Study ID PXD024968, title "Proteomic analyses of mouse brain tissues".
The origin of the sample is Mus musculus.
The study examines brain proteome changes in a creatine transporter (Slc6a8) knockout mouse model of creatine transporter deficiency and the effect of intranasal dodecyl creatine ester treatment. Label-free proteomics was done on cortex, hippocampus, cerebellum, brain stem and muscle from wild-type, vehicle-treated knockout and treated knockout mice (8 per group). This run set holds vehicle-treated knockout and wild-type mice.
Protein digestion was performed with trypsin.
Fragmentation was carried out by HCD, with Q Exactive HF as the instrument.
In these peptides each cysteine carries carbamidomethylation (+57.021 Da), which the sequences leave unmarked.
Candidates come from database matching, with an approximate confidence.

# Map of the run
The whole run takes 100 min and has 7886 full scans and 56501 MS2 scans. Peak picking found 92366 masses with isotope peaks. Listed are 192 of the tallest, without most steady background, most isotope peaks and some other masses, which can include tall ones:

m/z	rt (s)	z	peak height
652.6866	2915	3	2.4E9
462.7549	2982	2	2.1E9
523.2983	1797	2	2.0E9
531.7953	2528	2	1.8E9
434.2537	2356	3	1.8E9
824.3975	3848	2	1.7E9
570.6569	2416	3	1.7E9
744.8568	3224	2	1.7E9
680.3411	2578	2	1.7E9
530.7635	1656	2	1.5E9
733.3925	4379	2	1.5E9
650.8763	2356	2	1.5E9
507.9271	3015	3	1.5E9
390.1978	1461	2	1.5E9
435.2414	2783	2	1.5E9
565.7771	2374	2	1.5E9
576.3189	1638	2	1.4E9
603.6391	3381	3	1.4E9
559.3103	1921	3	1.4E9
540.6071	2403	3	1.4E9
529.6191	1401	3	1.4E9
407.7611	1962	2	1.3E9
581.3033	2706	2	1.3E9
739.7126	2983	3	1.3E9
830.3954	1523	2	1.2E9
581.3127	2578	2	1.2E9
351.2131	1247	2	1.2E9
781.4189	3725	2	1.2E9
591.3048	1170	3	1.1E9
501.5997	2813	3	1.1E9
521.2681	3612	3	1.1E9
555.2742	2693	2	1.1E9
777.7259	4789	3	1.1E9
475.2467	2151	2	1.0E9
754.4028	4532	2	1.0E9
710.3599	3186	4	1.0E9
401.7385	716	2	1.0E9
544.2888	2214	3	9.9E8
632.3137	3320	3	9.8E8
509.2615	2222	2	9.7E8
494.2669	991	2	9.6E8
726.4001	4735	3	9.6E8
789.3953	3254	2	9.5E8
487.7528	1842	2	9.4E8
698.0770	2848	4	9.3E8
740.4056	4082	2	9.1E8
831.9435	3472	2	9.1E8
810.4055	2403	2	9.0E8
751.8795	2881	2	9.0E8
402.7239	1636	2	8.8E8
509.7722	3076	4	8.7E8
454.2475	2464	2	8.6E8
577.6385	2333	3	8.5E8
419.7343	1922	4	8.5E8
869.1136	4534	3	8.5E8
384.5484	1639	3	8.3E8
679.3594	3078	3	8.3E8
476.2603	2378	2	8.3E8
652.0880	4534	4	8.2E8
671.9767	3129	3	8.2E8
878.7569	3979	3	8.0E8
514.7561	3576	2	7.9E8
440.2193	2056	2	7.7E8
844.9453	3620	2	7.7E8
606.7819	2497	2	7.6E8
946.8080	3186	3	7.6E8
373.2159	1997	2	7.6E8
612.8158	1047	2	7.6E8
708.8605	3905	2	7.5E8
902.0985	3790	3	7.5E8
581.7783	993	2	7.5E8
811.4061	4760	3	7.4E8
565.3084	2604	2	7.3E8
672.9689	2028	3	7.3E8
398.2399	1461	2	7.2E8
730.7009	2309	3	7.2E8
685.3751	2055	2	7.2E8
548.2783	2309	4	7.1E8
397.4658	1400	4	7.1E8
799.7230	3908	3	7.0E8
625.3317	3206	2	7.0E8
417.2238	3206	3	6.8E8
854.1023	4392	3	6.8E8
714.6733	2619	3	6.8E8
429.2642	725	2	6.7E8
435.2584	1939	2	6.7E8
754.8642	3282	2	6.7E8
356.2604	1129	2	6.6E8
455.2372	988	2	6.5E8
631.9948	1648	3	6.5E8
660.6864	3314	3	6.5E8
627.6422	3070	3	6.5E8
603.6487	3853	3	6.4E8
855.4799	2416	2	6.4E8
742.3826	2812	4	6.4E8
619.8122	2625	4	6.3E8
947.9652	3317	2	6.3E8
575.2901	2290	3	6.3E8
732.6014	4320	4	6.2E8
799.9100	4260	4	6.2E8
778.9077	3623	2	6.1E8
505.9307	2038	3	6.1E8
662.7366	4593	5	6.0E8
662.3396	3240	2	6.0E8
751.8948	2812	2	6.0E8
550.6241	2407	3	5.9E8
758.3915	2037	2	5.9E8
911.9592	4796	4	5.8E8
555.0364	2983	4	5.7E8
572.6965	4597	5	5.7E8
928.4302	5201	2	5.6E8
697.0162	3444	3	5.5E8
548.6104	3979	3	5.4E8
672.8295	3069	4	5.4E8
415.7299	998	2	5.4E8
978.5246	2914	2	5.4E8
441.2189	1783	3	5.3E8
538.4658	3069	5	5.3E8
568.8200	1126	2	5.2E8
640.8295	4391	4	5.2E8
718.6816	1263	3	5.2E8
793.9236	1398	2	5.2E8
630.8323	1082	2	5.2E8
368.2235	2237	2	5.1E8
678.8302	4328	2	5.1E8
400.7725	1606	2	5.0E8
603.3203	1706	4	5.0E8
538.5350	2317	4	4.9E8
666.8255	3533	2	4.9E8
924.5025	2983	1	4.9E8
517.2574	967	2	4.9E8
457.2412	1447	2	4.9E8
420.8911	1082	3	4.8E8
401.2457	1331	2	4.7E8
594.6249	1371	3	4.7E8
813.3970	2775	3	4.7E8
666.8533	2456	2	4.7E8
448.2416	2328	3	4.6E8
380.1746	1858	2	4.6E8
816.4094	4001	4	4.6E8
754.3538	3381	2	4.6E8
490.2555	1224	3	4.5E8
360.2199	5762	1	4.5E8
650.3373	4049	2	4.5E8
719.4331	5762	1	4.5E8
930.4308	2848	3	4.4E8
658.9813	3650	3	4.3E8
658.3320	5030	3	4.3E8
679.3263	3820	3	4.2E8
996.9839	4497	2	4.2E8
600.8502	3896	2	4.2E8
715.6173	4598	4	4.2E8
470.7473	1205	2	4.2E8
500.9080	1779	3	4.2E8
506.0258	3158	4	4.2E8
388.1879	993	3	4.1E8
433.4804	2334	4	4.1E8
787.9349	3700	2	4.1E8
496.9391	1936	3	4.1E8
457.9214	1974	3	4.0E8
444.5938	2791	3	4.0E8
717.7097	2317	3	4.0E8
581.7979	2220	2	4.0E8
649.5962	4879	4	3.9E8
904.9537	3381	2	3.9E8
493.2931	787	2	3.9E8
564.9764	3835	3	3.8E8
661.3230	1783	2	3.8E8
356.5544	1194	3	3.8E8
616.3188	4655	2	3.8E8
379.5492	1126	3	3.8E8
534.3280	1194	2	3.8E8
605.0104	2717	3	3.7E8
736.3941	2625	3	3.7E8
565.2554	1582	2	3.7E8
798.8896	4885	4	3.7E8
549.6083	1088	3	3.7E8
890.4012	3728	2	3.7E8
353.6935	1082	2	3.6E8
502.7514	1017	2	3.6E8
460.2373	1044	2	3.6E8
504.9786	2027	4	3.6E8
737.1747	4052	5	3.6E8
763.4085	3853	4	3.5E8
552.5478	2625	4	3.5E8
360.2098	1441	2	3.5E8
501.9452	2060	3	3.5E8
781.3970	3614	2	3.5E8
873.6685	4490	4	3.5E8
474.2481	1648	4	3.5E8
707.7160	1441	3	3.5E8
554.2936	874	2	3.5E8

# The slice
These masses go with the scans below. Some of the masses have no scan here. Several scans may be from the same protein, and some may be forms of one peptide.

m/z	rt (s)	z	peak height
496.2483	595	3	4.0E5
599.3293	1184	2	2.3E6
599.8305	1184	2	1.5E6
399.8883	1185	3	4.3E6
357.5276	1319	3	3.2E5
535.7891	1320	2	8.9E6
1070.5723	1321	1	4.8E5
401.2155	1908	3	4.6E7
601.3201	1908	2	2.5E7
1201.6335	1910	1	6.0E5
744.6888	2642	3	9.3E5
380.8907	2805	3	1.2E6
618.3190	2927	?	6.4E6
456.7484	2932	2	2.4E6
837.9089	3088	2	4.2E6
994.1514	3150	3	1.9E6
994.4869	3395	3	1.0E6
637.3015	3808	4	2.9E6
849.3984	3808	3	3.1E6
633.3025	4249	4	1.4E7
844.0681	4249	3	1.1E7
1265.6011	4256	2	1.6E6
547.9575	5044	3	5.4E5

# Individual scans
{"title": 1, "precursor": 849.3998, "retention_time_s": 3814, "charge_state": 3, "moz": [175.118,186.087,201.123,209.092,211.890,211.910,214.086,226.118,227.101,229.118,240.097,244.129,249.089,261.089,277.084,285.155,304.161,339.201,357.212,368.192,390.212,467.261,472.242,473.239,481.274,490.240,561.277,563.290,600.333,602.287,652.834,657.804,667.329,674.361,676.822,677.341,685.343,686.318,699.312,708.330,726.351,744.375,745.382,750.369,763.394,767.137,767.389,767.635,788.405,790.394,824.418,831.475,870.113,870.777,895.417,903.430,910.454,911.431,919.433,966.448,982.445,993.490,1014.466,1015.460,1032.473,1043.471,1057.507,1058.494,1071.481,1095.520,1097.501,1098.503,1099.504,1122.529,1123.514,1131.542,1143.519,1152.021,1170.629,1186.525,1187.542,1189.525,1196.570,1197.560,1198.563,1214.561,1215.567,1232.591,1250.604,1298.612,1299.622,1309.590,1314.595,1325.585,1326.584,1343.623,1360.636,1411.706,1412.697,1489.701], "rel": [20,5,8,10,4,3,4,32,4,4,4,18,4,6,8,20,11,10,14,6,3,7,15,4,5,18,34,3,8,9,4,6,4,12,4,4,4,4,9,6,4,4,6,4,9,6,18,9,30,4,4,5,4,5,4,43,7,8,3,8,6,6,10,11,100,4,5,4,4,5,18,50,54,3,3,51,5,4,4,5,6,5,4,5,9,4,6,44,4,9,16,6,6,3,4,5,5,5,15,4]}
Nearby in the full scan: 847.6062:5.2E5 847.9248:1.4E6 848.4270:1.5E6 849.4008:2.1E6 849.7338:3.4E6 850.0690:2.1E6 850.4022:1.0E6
Assigned peaks:
ion	m/z
y1	175.12
y2	304.16
y3	490.24
y4	561.28
y5	674.36
y6	788.41
y7	903.43
y8	1032.47
y9	1131.54
y10	1232.59
y11	1360.64
y12	1489.70
y18^2	1152.02
b2	244.13
b3	357.21
b4	472.24
b5	600.33
b6	763.39
b7	910.45
b8	1057.51
b9	1186.53
b10	1314.60
b10^2	657.80
b11^2	708.33
y8-H2O	1014.47
y8-NH3	1015.46
y10-H2O	1214.56
y10-NH3	1215.57
y11-NH3	1343.62
y18-NH3^2	1143.52
b2-H2O	226.12
b2-NH3	227.10
b3-H2O	339.20
b6-H2O	745.38
b10-CH4SO	1250.60
b11-H2O^2	699.31
int(TV)	201.12
int(LD)	229.12
int(M(ox)E-CO)	249.09
int(M(ox)E)	277.08
Best match: DKLDKYFM(ox)EQTVEDNLAWER
Probability correct: 0.99
From: Myomesin 2 (Myom2, Q14BI5)
Likely also present: NAVITVPAYFNDSQR [z=2] - b2 186.09, b3 285.16, y3 390.21, y9 1097.50, y10 1196.57

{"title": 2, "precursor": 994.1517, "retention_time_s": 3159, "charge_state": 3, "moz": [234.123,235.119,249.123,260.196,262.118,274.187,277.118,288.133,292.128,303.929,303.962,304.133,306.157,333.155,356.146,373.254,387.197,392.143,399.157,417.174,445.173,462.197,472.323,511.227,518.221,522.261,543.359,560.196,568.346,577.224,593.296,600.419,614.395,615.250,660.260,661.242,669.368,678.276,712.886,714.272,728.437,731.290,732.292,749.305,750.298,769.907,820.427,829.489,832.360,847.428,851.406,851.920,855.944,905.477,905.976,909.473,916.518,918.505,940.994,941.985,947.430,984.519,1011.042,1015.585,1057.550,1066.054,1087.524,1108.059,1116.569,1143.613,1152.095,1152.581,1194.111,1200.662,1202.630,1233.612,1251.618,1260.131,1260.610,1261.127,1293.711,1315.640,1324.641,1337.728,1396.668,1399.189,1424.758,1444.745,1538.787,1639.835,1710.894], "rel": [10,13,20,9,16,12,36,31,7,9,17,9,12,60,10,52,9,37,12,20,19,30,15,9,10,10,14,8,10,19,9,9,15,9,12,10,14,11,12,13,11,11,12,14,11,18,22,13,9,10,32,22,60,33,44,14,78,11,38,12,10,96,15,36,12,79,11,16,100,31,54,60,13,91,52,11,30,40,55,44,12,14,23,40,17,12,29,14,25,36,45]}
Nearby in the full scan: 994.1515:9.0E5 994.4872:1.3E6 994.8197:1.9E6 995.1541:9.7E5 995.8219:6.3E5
Assigned peaks:
ion	m/z
y2	274.19
y3	373.25
y4	472.32
y5	543.36
y6	614.40
y7	728.44
y8	829.49
y9	916.52
y10	1015.59
y12	1200.66
y13	1337.73
y13^2	669.37
y14	1424.76
y14^2	712.89
y15	1538.79
y15^2	769.91
y16	1639.84
y16^2	820.43
y17	1710.89
y17^2	855.94
y18^2	905.48
y19^2	940.99
y20^2	984.52
y21^2	1066.05
y22^2	1116.57
y23^2	1152.10
y24^2	1202.63
y25^2	1260.13
y26^2	1324.64
b3	333.16
b4	462.20
b5	577.22
b6	678.28
b7	749.31
y17-NH3^2	847.43
y21-NH3^2	1057.55
y22-NH3^2	1108.06
y24-NH3^2	1194.11
y25-NH3^2	1251.62
y26-H2O^2	1315.64
b4-NH3	445.17
b5-NH3	560.20
b6-H2O	660.26
b6-NH3	661.24
b7-H2O	731.29
b7-NH3	732.29
b8-H2O	832.36
int(NF-CO)	234.12
int(FE-CO)	249.12
int(NF)	262.12
int(FE)	277.12
int(FED)	392.14
y18^2 M+1	905.98
Best match: ANFEDTATYSAVATNSHGQVSTNAAVVVR
Probability correct: 0.99
From: Myomesin 2 (Myom2, Q14BI5)

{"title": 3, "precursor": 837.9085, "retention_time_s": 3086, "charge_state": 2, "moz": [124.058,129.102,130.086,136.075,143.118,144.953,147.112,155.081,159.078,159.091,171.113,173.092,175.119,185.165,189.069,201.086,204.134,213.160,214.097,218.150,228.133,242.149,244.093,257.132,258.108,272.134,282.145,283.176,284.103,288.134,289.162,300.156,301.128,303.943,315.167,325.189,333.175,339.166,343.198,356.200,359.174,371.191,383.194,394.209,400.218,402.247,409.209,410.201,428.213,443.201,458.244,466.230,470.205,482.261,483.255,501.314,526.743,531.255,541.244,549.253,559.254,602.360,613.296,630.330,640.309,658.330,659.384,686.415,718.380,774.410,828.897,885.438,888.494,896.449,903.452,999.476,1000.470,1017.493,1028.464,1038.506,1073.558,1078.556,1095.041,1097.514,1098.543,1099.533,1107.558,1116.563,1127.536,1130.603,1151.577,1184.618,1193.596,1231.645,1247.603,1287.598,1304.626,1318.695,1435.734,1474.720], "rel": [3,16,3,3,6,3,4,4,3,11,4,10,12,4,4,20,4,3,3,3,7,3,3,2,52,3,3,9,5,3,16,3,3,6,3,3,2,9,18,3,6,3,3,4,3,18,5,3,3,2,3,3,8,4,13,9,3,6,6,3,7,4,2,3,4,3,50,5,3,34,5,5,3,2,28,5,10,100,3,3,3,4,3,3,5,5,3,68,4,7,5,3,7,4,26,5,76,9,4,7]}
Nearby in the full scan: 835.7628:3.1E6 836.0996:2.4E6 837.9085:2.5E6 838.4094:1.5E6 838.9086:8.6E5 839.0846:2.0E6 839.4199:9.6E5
Assigned peaks:
ion	m/z
y1	175.12
y2	289.16
y3	402.25
y4	501.31
y5	602.36
y6	659.38
y7	774.41
y8	903.45
y9	1017.49
y10	1116.56
y11	1247.60
y12	1304.63
y14	1474.72
b2	201.09
b3	258.11
b4	371.19
b5	428.21
b6	559.25
y2-NH3	272.13
y8-H2O	885.44
y9-H2O	999.48
y9-NH3	1000.47
y10-H2O	1098.54
y10-NH3	1099.53
y12-NH3	1287.60
b5-H2O	410.20
b6-H2O	541.24
b7-H2O	640.31
a2	173.09
a4	343.20
a5	400.22
a6	531.26
p-H2O^2	828.90
int(GL-CO)	143.12
int(GT)	159.08
int(GL)	171.11
int(VI-CO)	185.17
int(GM)	189.07
int(VI)	213.16
int(IN)	228.13
int(NE)	244.09
int(EGL-H2O)	282.15
int(EGL)	300.16
int(GLGM)	359.17
Best match: AEGLGMVNEDGTVINR
Probability correct: 0.99
From: Ryanodine receptor 1 (Ryr1, E9PZQ0)

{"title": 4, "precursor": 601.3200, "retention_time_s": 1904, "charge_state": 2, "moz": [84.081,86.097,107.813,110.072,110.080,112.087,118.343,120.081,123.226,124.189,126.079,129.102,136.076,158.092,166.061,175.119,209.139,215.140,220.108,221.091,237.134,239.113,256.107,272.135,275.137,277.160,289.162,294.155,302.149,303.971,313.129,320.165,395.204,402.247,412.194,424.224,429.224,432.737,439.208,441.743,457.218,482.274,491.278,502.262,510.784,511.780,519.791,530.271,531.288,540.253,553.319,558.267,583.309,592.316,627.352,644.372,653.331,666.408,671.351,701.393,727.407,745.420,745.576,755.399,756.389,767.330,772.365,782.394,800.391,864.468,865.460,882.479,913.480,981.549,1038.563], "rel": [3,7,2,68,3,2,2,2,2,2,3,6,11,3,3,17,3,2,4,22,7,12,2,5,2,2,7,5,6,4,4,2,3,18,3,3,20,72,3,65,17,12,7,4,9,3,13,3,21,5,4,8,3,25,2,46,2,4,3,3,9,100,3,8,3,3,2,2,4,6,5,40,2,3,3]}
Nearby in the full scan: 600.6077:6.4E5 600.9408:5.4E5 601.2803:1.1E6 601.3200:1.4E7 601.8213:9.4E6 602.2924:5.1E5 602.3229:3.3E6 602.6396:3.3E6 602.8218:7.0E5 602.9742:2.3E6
Assigned peaks:
ion	m/z
y1	175.12
y2	289.16
y3	402.25
y4	531.29
y5	644.37
y6	745.42
y7	882.48
y7^2	441.74
y8	981.55
y8^2	491.28
y9	1038.56
y9^2	519.79
b2	221.09
b3	320.17
b4	457.22
b5	558.27
b6	671.35
b7	800.39
b8	913.48
y1-NH3	158.09
y2-NH3	272.14
y5-NH3	627.35
y6-H2O	727.41
y7-H2O	864.47
y7-NH3	865.46
y7-H2O^2	432.74
y8-H2O^2	482.27
y9-H2O^2	510.78
b3-H2O	302.15
b4-H2O	439.21
b5-H2O	540.25
b7-H2O	782.39
a4	429.22
a5	530.27
p-H2O^2	592.32
int(VH-CO)	209.14
int(TL)	215.14
int(VH)	237.13
int(HT)	239.11
int(GVH)	294.16
int(GVHT)	395.20
Imm-L/I	86.10
Imm-H	110.07
Imm-R-NH3	112.09
Imm-Y	136.08
Best match: YGVHTLEINR
Probability correct: 0.99
From: Myomesin 2 (Myom2, Q14BI5)

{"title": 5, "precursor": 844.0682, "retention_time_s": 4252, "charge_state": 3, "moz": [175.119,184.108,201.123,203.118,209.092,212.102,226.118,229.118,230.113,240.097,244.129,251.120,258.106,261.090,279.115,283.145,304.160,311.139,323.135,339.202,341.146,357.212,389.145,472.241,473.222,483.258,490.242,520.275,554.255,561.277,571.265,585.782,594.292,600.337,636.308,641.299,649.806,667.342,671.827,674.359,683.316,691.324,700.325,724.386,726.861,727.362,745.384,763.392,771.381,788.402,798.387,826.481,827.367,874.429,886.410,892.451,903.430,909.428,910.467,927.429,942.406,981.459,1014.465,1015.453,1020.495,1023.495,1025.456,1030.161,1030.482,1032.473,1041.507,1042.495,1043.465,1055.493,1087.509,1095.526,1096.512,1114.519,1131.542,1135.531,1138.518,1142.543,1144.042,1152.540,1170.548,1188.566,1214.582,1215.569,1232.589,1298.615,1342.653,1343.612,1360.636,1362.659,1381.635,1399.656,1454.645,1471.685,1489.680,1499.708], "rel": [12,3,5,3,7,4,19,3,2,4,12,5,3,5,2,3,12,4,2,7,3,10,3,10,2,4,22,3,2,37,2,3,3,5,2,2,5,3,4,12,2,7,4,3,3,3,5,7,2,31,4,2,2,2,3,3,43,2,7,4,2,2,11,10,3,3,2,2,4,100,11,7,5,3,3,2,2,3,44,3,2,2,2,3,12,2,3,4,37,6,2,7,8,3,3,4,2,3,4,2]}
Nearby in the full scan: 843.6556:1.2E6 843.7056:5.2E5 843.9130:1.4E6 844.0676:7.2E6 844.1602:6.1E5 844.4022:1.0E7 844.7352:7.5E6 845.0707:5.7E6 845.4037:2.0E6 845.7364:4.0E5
Relative to scan 1, this peptide measures about 15.99 Da lighter. Shared peaks include that scan's y5, y6, y7, y8, y9, y10, y11 and y12. Moved by the same mass, divided by the ion's charge: that scan's b8 to 1041.51, b9 to 1170.55, b10 to 1298.62, b10^2 to 649.81, b11^2 to 700.33.
Assigned peaks:
ion	m/z
y1	175.12
y2	304.16
y3	490.24
y4	561.28
y5	674.36
y6	788.40
y7	903.43
y8	1032.47
y9	1131.54
y10	1232.59
y11	1360.64
y12	1489.68
y17^2	1087.51
y18^2	1144.04
b2	244.13
b3	357.21
b4	472.24
b5	600.34
b6	763.39
b7	910.47
b8	1041.51
b9	1170.55
b9^2	585.78
b10	1298.62
b10^2	649.81
b11	1399.66
b11^2	700.33
y6-NH3	771.38
y7-NH3	886.41
y8-H2O	1014.47
y8-NH3	1015.45
y9-NH3	1114.52
y10-H2O	1214.58
y10-NH3	1215.57
y11-H2O	1342.65
y11-NH3	1343.61
y11-H2O^2	671.83
y12-H2O	1471.69
y18-NH3^2	1135.53
b2-H2O	226.12
b3-H2O	339.20
b6-H2O	745.38
b7-H2O	892.45
b8-H2O	1023.50
b9-H2O	1152.54
b10-NH3^2	641.30
b11-H2O	1381.64
b11-H2O^2	691.32
int(TV)	201.12
int(QT-H2O)	212.10
int(LD)	229.12
int(QT)	230.11
int(EQ-H2O)	240.10
int(FM-CO)	251.12
int(EQ)	258.11
int(ME)	261.09
int(FM)	279.12
int(YF-CO)	283.15
int(YF)	311.14
int(LDKY)	520.28
Best match: DKLDKYFMEQTVEDNLAWER
Probability correct: 0.99
From: Myomesin 2 (Myom2, Q14BI5)

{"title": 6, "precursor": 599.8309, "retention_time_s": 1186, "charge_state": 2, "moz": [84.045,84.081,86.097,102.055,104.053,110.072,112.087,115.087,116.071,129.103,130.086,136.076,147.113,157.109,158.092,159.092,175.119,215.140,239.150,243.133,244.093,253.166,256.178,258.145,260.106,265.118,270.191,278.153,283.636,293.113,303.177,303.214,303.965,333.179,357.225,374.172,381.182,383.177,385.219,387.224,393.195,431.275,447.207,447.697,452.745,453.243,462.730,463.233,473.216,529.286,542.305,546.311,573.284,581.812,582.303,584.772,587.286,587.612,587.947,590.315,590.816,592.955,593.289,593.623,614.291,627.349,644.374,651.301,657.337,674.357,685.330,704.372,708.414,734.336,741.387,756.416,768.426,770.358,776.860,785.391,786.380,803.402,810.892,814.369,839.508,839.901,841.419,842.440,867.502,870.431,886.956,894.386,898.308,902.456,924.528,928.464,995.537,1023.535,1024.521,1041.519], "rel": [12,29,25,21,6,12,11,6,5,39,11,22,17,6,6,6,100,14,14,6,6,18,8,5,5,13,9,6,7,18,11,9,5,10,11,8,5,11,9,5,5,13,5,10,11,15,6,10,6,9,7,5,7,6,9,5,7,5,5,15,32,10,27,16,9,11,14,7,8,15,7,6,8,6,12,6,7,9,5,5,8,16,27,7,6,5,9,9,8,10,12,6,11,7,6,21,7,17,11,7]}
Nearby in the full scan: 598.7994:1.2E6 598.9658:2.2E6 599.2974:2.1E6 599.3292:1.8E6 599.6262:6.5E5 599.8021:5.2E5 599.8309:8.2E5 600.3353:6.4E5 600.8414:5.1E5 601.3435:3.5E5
Assigned peaks:
ion	m/z
y1	175.12
y5	704.37
y6	841.42
y7	928.46
b2	270.19
b3	357.23
b6	708.41
b8	1023.54
y1-H2O	157.11
y1-NH3	158.09
y3-NH3	473.22
b2-NH3	253.17
a8	995.54
p-H2O^2	590.32
p-NH3^2	590.82
Imm-E-H2O	84.05
Imm-L/I	86.10
Imm-E	102.06
Imm-H	110.07
Imm-R-NH3	112.09
Imm-W	159.09
Best match: LRSHTIWER as its M+1 isotope
Probability correct: 0.98
From: Myomesin 2 (Myom2, Q14BI5)

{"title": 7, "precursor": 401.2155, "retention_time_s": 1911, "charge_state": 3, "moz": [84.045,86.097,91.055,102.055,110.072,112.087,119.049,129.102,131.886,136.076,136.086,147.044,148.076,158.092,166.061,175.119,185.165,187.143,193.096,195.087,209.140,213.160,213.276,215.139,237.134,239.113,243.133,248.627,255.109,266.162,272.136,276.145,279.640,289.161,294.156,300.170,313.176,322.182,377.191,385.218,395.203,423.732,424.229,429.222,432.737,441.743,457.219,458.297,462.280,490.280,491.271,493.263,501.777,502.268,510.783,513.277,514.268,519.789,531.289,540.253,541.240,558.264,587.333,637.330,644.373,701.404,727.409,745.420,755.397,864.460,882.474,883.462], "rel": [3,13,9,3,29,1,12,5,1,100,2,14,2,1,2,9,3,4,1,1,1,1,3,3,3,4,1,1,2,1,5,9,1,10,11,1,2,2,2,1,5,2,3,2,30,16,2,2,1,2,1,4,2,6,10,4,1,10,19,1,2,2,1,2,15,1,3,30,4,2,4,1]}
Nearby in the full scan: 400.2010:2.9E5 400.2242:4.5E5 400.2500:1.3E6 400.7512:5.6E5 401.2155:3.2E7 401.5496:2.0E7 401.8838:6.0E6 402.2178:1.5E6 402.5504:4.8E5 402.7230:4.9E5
Same neutral mass as scan 4, in a different charge state and at about the same time. Shared peaks include scan 4's y2, y4, y5, y6, y7, y7^2, y8^2 and y9^2.
Assigned peaks:
ion	m/z
y1	175.12
y2	289.16
y4	531.29
y5	644.37
y6	745.42
y7	882.47
y7^2	441.74
y8^2	491.27
y9^2	519.79
b4	457.22
b5	558.26
b5^2	279.64
b9^2	514.27
y1-NH3	158.09
y2-NH3	272.14
y3-NH3	385.22
y4-H2O	513.28
y6-H2O	727.41
y7-H2O	864.46
y7-H2O^2	432.74
y9-H2O^2	510.78
b5-H2O	540.25
a2	193.10
a4	429.22
int(TL-CO)	187.14
int(VH-CO)	209.14
int(TL)	215.14
int(VH)	237.13
int(HT)	239.11
int(LE)	243.13
int(GVH)	294.16
int(GVHT)	395.20
Imm-E-H2O	84.05
Imm-L/I	86.10
Imm-E	102.06
Imm-H	110.07
Imm-R-NH3	112.09
Imm-Y	136.08
Best match: YGVHTLEINR
Probability correct: 0.99
From: Myomesin 2 (Myom2, Q14BI5)

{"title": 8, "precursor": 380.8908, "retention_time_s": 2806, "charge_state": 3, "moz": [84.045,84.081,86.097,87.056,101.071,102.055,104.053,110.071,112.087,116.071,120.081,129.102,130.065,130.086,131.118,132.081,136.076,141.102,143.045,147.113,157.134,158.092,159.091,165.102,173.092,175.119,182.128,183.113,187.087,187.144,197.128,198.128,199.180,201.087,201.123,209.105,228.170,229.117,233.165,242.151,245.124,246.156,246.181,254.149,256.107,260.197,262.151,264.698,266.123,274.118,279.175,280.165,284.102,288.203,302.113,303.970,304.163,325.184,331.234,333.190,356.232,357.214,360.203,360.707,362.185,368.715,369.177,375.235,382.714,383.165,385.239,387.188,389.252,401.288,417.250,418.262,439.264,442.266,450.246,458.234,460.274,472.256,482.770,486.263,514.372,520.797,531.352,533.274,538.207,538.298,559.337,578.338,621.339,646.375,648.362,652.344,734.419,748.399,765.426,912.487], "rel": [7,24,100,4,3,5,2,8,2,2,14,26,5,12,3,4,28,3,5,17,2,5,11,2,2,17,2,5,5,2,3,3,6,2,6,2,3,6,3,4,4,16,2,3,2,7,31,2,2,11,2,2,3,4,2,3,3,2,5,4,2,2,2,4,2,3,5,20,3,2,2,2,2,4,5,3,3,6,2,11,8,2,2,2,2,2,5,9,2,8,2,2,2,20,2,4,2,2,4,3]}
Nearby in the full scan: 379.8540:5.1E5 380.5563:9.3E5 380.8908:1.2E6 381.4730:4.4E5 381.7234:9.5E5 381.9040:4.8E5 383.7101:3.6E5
Assigned peaks:
ion	m/z
y1	175.12
y2	262.15
y4	538.30
y5	652.34
y7	912.49
y8^2	520.80
b2	228.17
b3	375.24
b6	765.43
y1-NH3	158.09
y2-NH3	245.12
b6-NH3	748.40
int(KFL)	389.25
Imm-K-NH3	84.08
Imm-L/I	86.10
Imm-N	87.06
Imm-R-NH3	112.09
Imm-F	120.08
Imm-Y	136.08
Best match: VKFLNYLSR as its M+1 isotope
Probability correct: 0.99
From: Ryanodine receptor 1 (Ryr1, E9PZQ0)

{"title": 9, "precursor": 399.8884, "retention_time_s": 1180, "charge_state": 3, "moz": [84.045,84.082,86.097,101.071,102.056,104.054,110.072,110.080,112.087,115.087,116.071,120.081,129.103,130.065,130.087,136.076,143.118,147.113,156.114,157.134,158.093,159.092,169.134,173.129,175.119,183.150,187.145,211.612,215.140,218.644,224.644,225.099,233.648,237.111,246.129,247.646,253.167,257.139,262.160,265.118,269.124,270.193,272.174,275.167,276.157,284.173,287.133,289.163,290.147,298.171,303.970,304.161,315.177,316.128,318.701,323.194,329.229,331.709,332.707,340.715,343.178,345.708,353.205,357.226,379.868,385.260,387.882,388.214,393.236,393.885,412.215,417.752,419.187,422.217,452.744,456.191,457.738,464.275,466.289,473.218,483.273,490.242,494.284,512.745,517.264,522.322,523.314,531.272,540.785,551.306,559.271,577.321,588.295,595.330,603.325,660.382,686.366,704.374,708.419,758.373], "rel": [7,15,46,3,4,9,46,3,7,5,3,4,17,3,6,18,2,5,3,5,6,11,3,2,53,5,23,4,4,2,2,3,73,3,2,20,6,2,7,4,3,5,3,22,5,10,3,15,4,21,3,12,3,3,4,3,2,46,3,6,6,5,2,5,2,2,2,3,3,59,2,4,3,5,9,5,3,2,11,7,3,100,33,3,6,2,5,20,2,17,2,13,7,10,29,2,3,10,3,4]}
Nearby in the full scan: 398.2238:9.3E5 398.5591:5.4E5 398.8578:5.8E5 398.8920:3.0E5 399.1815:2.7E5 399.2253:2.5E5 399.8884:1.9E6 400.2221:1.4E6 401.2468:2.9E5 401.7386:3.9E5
Assigned peaks:
ion	m/z
y1	175.12
y2	304.16
y3	490.24
y4	603.33
y5	704.37
b2	270.19
b3	357.23
b4	494.28
b4^2	247.65
b5	595.33
b5^2	298.17
b6	708.42
y1-NH3	158.09
y2-NH3	287.13
y3-NH3	473.22
y3-NH3^2	237.11
y5-H2O	686.37
y6-H2O^2	412.22
b2-NH3	253.17
b5-H2O	577.32
b5-H2O^2	289.16
b6-H2O^2	345.71
a3	329.23
a4	466.29
p-H2O^3	393.89
int(TI-CO)	187.15
int(TI)	215.14
int(SH)	225.10
int(WE)	316.13
Imm-E-H2O	84.05
Imm-L/I	86.10
Imm-E	102.06
Imm-H	110.07
Imm-R-NH3	112.09
Imm-W	159.09
Best match: LRSHTIWER
Probability correct: 0.99
From: Myomesin 2 (Myom2, Q14BI5)

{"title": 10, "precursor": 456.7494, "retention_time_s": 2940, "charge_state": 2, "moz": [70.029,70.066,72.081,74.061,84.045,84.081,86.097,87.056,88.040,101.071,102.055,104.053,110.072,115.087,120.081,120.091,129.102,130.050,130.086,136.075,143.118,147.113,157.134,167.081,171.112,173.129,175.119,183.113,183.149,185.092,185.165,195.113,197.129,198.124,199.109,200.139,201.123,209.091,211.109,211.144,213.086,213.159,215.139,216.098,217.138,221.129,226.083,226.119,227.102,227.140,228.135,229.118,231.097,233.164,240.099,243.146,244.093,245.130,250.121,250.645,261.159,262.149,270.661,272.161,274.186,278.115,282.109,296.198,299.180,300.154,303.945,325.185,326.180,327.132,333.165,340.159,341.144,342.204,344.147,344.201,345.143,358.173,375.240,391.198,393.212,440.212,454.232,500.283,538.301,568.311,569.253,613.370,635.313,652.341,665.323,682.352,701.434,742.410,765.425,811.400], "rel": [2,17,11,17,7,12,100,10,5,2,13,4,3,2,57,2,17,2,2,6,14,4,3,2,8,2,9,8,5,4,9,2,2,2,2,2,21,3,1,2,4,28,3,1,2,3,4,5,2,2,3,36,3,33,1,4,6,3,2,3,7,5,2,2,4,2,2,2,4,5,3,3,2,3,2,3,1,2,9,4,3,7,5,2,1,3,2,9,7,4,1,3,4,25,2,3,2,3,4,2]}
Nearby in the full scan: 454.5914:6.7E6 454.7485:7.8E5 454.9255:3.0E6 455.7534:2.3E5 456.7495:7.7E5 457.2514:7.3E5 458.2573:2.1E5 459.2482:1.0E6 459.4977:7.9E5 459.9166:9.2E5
Assigned peaks:
ion	m/z
y1	175.12
y2	262.15
y4	538.30
y5	652.34
y6	765.43
b2	261.16
y5-NH3	635.31
b2-H2O	243.15
b3-NH3	358.17
a2	233.16
int(LNY)	391.20
Imm-L/I	86.10
Imm-N	87.06
Imm-F	120.08
Imm-Y	136.08
Best match: FLNYLSR
Probability correct: 0.99
From: Ryanodine receptor 1 (Ryr1, E9PZQ0)

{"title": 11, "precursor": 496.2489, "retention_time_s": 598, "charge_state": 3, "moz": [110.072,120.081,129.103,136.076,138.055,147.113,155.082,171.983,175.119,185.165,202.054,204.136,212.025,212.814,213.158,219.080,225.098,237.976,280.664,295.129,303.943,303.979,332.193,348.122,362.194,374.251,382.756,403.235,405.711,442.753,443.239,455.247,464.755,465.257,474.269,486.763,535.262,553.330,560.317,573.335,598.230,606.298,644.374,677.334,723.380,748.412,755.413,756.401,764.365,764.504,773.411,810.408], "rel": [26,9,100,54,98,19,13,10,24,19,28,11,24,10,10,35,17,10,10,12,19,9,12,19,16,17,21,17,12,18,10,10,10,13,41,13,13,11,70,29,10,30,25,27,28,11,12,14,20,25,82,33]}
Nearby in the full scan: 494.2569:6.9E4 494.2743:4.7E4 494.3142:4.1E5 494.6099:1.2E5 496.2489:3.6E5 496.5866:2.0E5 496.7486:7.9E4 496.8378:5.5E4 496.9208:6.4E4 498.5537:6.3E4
Assigned peaks:
ion	m/z
y1	175.12
y3	374.25
y5	560.32
y5^2	280.66
y6	723.38
y6^2	362.19
y7	810.41
y7^2	405.71
b4	535.26
b5	606.30
b6	677.33
b7	764.37
int(RSQA)	443.24
Imm-Y	136.08
Best match: YRSQAASYGEAKR
Probability correct: 0.99
From: Myomesin 2 (Myom2, Q14BI5)

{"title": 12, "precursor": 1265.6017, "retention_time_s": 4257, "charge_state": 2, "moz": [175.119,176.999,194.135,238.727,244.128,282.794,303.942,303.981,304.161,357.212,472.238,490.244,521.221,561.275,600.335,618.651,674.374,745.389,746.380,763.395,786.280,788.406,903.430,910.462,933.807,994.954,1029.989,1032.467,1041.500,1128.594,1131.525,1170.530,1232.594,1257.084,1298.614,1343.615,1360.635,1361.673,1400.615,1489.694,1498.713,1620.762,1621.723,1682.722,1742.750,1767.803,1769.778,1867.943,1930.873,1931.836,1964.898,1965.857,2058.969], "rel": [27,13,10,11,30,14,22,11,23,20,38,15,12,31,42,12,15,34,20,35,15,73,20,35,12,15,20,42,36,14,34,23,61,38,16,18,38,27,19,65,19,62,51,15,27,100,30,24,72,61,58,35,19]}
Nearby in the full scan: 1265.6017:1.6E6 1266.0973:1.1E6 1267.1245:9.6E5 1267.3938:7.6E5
Same neutral mass as scan 5, at another charge and at about the same time. The peaks in common include scan 5's y5, y6, y7, y8, y9, y10, y11 and y12.
Assigned peaks:
ion	m/z
y1	175.12
y2	304.16
y3	490.24
y4	561.28
y5	674.37
y6	788.41
y7	903.43
y8	1032.47
y9	1131.53
y10	1232.59
y11	1360.64
y12	1489.69
y13	1620.76
y14	1767.80
y15	1930.87
y16	2058.97
y16^2	1029.99
b2	244.13
b3	357.21
b4	472.24
b5	600.34
b6	763.40
b7	910.46
b8	1041.50
b9	1170.53
b10	1298.61
b12	1498.71
y11-NH3	1343.62
b6-H2O	745.39
b6-NH3	746.38
p-NH3^2	1257.08
Best match: DKLDKYFMEQTVEDNLAWER
Probability correct: 0.99
From: Myomesin 2 (Myom2, Q14BI5)

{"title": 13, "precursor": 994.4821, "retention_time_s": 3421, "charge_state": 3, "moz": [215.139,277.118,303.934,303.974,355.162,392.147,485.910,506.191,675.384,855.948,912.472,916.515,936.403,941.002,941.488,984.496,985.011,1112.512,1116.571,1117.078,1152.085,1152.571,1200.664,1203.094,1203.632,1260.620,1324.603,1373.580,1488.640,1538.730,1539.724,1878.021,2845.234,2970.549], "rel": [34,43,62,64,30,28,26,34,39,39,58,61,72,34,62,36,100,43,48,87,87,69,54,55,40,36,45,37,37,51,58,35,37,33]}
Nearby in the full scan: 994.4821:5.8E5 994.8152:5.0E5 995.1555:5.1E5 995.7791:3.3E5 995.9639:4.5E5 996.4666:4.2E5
Assigned peaks:
ion	m/z
y9	916.52
y12	1200.66
y17^2	855.95
y19^2	941.00
y22^2	1116.57
y23^2	1152.09
y22^2 M+1	1117.08
Best match: ANFEDTATYSAVATNSHGQVSTNAAVVVR as its M+1 isotope
Probability correct: 0.30
Could also be: AN(deam)FEDTATYSAVATNSHGQVSTNAAVVVR, 0.20; anything else, 0.50
From: Myomesin 2 (Myom2, Q14BI5), if the peptide is right

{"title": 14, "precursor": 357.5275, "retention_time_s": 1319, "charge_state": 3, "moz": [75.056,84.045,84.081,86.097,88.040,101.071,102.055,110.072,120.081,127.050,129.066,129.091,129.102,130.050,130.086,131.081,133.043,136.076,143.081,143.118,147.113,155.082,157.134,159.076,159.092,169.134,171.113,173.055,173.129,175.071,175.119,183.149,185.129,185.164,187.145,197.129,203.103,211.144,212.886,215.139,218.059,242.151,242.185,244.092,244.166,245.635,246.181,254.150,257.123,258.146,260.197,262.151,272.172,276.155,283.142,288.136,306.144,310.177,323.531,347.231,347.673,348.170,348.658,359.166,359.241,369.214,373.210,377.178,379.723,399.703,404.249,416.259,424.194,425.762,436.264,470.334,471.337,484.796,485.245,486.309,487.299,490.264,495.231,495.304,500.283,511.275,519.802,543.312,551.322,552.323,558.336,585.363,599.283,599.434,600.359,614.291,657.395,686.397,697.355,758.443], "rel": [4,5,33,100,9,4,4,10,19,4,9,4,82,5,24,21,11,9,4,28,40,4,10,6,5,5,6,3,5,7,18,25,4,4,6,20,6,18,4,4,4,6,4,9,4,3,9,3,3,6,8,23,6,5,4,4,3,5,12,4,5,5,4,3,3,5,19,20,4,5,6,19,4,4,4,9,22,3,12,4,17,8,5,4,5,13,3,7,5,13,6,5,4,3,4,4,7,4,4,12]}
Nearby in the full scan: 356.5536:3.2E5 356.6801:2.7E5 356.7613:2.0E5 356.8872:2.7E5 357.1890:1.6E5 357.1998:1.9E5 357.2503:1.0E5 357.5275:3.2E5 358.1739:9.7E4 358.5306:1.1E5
Assigned peaks:
ion	m/z
y1	175.12
y3	359.24
y4	416.26
y5	487.30
y6	558.34
y8	686.40
b2	129.07
b4	257.12
b7-H2O	424.19
b8-H2O	495.23
a2	101.07
Imm-L/I	86.10
Best match: AGGAGAGAAAGALR
Probability correct: 0.99
From: Ryanodine receptor 1 (Ryr1, E9PZQ0)

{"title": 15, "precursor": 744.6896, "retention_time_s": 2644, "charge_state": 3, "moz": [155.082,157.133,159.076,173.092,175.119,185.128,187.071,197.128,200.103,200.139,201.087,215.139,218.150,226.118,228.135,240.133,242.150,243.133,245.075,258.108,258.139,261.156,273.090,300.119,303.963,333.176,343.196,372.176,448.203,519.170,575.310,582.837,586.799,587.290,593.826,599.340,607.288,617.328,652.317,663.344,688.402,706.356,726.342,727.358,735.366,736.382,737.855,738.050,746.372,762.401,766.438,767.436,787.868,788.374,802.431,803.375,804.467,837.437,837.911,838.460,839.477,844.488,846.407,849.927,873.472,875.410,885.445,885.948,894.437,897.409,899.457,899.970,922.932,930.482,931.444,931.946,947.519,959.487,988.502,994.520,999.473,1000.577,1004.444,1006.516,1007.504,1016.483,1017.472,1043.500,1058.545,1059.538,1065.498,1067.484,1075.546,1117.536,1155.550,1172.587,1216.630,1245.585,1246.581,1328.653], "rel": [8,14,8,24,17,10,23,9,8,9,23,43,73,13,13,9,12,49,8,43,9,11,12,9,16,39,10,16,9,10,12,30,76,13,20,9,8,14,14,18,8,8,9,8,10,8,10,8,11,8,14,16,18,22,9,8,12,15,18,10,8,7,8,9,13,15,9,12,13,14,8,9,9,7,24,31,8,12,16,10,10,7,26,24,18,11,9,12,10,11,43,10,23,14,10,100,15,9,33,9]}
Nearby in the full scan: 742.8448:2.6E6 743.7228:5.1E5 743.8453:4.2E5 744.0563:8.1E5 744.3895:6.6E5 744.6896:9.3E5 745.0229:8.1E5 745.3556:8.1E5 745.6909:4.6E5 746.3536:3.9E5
Compared with scan 3, this peptide measures about 557.24 Da heavier. Recurring here: that scan's b2 and b3. Shifted by that mass: that scan's y2 to 846.41 (y7 here), y3 to 959.49 (y8 here), y4 to 1058.55 (y9 here), y6 to 1216.63 (y11 here).
Assigned peaks:
ion	m/z
y3	333.18
y4	448.20
y7	846.41
y8	959.49
y9	1058.55
y11	1216.63
y14^2	787.87
y17^2	931.44
y19^2	1016.48
b2	201.09
b3	258.11
y17-NH3^2	922.93
a2	173.09
y14^2 M+1	788.37
y17^2 M+1	931.95
Best match: AEGLGMVNEDGTVINRQN(deam)GEK
Probability correct: 0.98
From: Ryanodine receptor 1 (Ryr1, E9PZQ0)

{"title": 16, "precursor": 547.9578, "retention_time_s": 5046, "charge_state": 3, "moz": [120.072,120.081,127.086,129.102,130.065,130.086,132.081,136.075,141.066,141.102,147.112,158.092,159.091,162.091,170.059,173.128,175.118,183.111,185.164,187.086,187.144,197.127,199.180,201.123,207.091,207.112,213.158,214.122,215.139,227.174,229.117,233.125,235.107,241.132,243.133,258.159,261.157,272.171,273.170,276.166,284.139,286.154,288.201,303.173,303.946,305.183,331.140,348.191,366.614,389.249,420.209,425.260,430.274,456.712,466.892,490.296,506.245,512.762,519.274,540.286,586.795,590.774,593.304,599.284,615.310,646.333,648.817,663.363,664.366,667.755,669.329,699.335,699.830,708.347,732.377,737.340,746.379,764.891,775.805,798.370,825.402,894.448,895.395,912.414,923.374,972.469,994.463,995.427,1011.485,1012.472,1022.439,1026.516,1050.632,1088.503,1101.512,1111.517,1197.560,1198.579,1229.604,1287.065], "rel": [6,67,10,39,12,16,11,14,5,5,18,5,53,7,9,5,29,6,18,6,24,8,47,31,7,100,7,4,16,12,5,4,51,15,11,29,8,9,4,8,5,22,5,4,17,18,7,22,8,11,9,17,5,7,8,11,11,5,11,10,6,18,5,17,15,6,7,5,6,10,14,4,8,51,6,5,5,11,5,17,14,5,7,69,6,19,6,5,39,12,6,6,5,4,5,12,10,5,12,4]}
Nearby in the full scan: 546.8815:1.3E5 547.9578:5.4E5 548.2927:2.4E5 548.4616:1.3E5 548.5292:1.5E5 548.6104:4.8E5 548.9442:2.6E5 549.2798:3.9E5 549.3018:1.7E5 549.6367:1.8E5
Assigned peaks: -
Best match: no reliable match

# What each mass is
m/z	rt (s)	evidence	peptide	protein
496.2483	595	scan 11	YRSQAASYGEAKR	Myom2
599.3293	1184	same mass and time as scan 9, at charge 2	LRSHTIWER	Myom2
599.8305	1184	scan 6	LRSHTIWER as its M+1 isotope	Myom2
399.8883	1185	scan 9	LRSHTIWER	Myom2
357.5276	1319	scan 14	AGGAGAGAAAGALR	Ryr1
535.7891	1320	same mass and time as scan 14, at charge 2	AGGAGAGAAAGALR	Ryr1
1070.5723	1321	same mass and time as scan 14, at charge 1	AGGAGAGAAAGALR	Ryr1
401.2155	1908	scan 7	YGVHTLEINR	Myom2
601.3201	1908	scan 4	YGVHTLEINR	Myom2
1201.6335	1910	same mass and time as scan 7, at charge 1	YGVHTLEINR	Myom2
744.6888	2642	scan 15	AEGLGMVNEDGTVINRQN(deam)GEK	Ryr1
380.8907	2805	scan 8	VKFLNYLSR as its M+1 isotope	Ryr1
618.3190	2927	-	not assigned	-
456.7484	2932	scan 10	FLNYLSR	Ryr1
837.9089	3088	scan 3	AEGLGMVNEDGTVINR	Ryr1
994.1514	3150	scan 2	ANFEDTATYSAVATNSHGQVSTNAAVVVR	Myom2
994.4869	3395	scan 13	ANFEDTATYSAVATNSHGQVSTNAAVVVR as its M+1 isotope (only a guess)	Myom2, if the peptide is right
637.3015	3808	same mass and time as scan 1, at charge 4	DKLDKYFM(ox)EQTVEDNLAWER	Myom2
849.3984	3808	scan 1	DKLDKYFM(ox)EQTVEDNLAWER	Myom2
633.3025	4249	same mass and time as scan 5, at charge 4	DKLDKYFMEQTVEDNLAWER	Myom2
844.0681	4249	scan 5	DKLDKYFMEQTVEDNLAWER	Myom2
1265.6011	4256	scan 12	DKLDKYFMEQTVEDNLAWER	Myom2
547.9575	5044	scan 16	not assigned	-

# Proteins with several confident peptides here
- Scans 1, 2, 4, 5, 6, 7, 9, 11 and 12: 5 peptides of Myomesin 2 (Myom2, Q14BI5). These scans cover residues 89-101, 124-143, 160-168 and 209-247 of its 1463 residues. Scan 13 may belong here too.
- Scans 3, 8, 10, 14 and 15: 5 peptides of Ryanodine receptor 1 (Ryr1, E9PZQ0). These scans cover residues 3856-3876, 4340-4353 and 4547-4555 of its 5035 residues.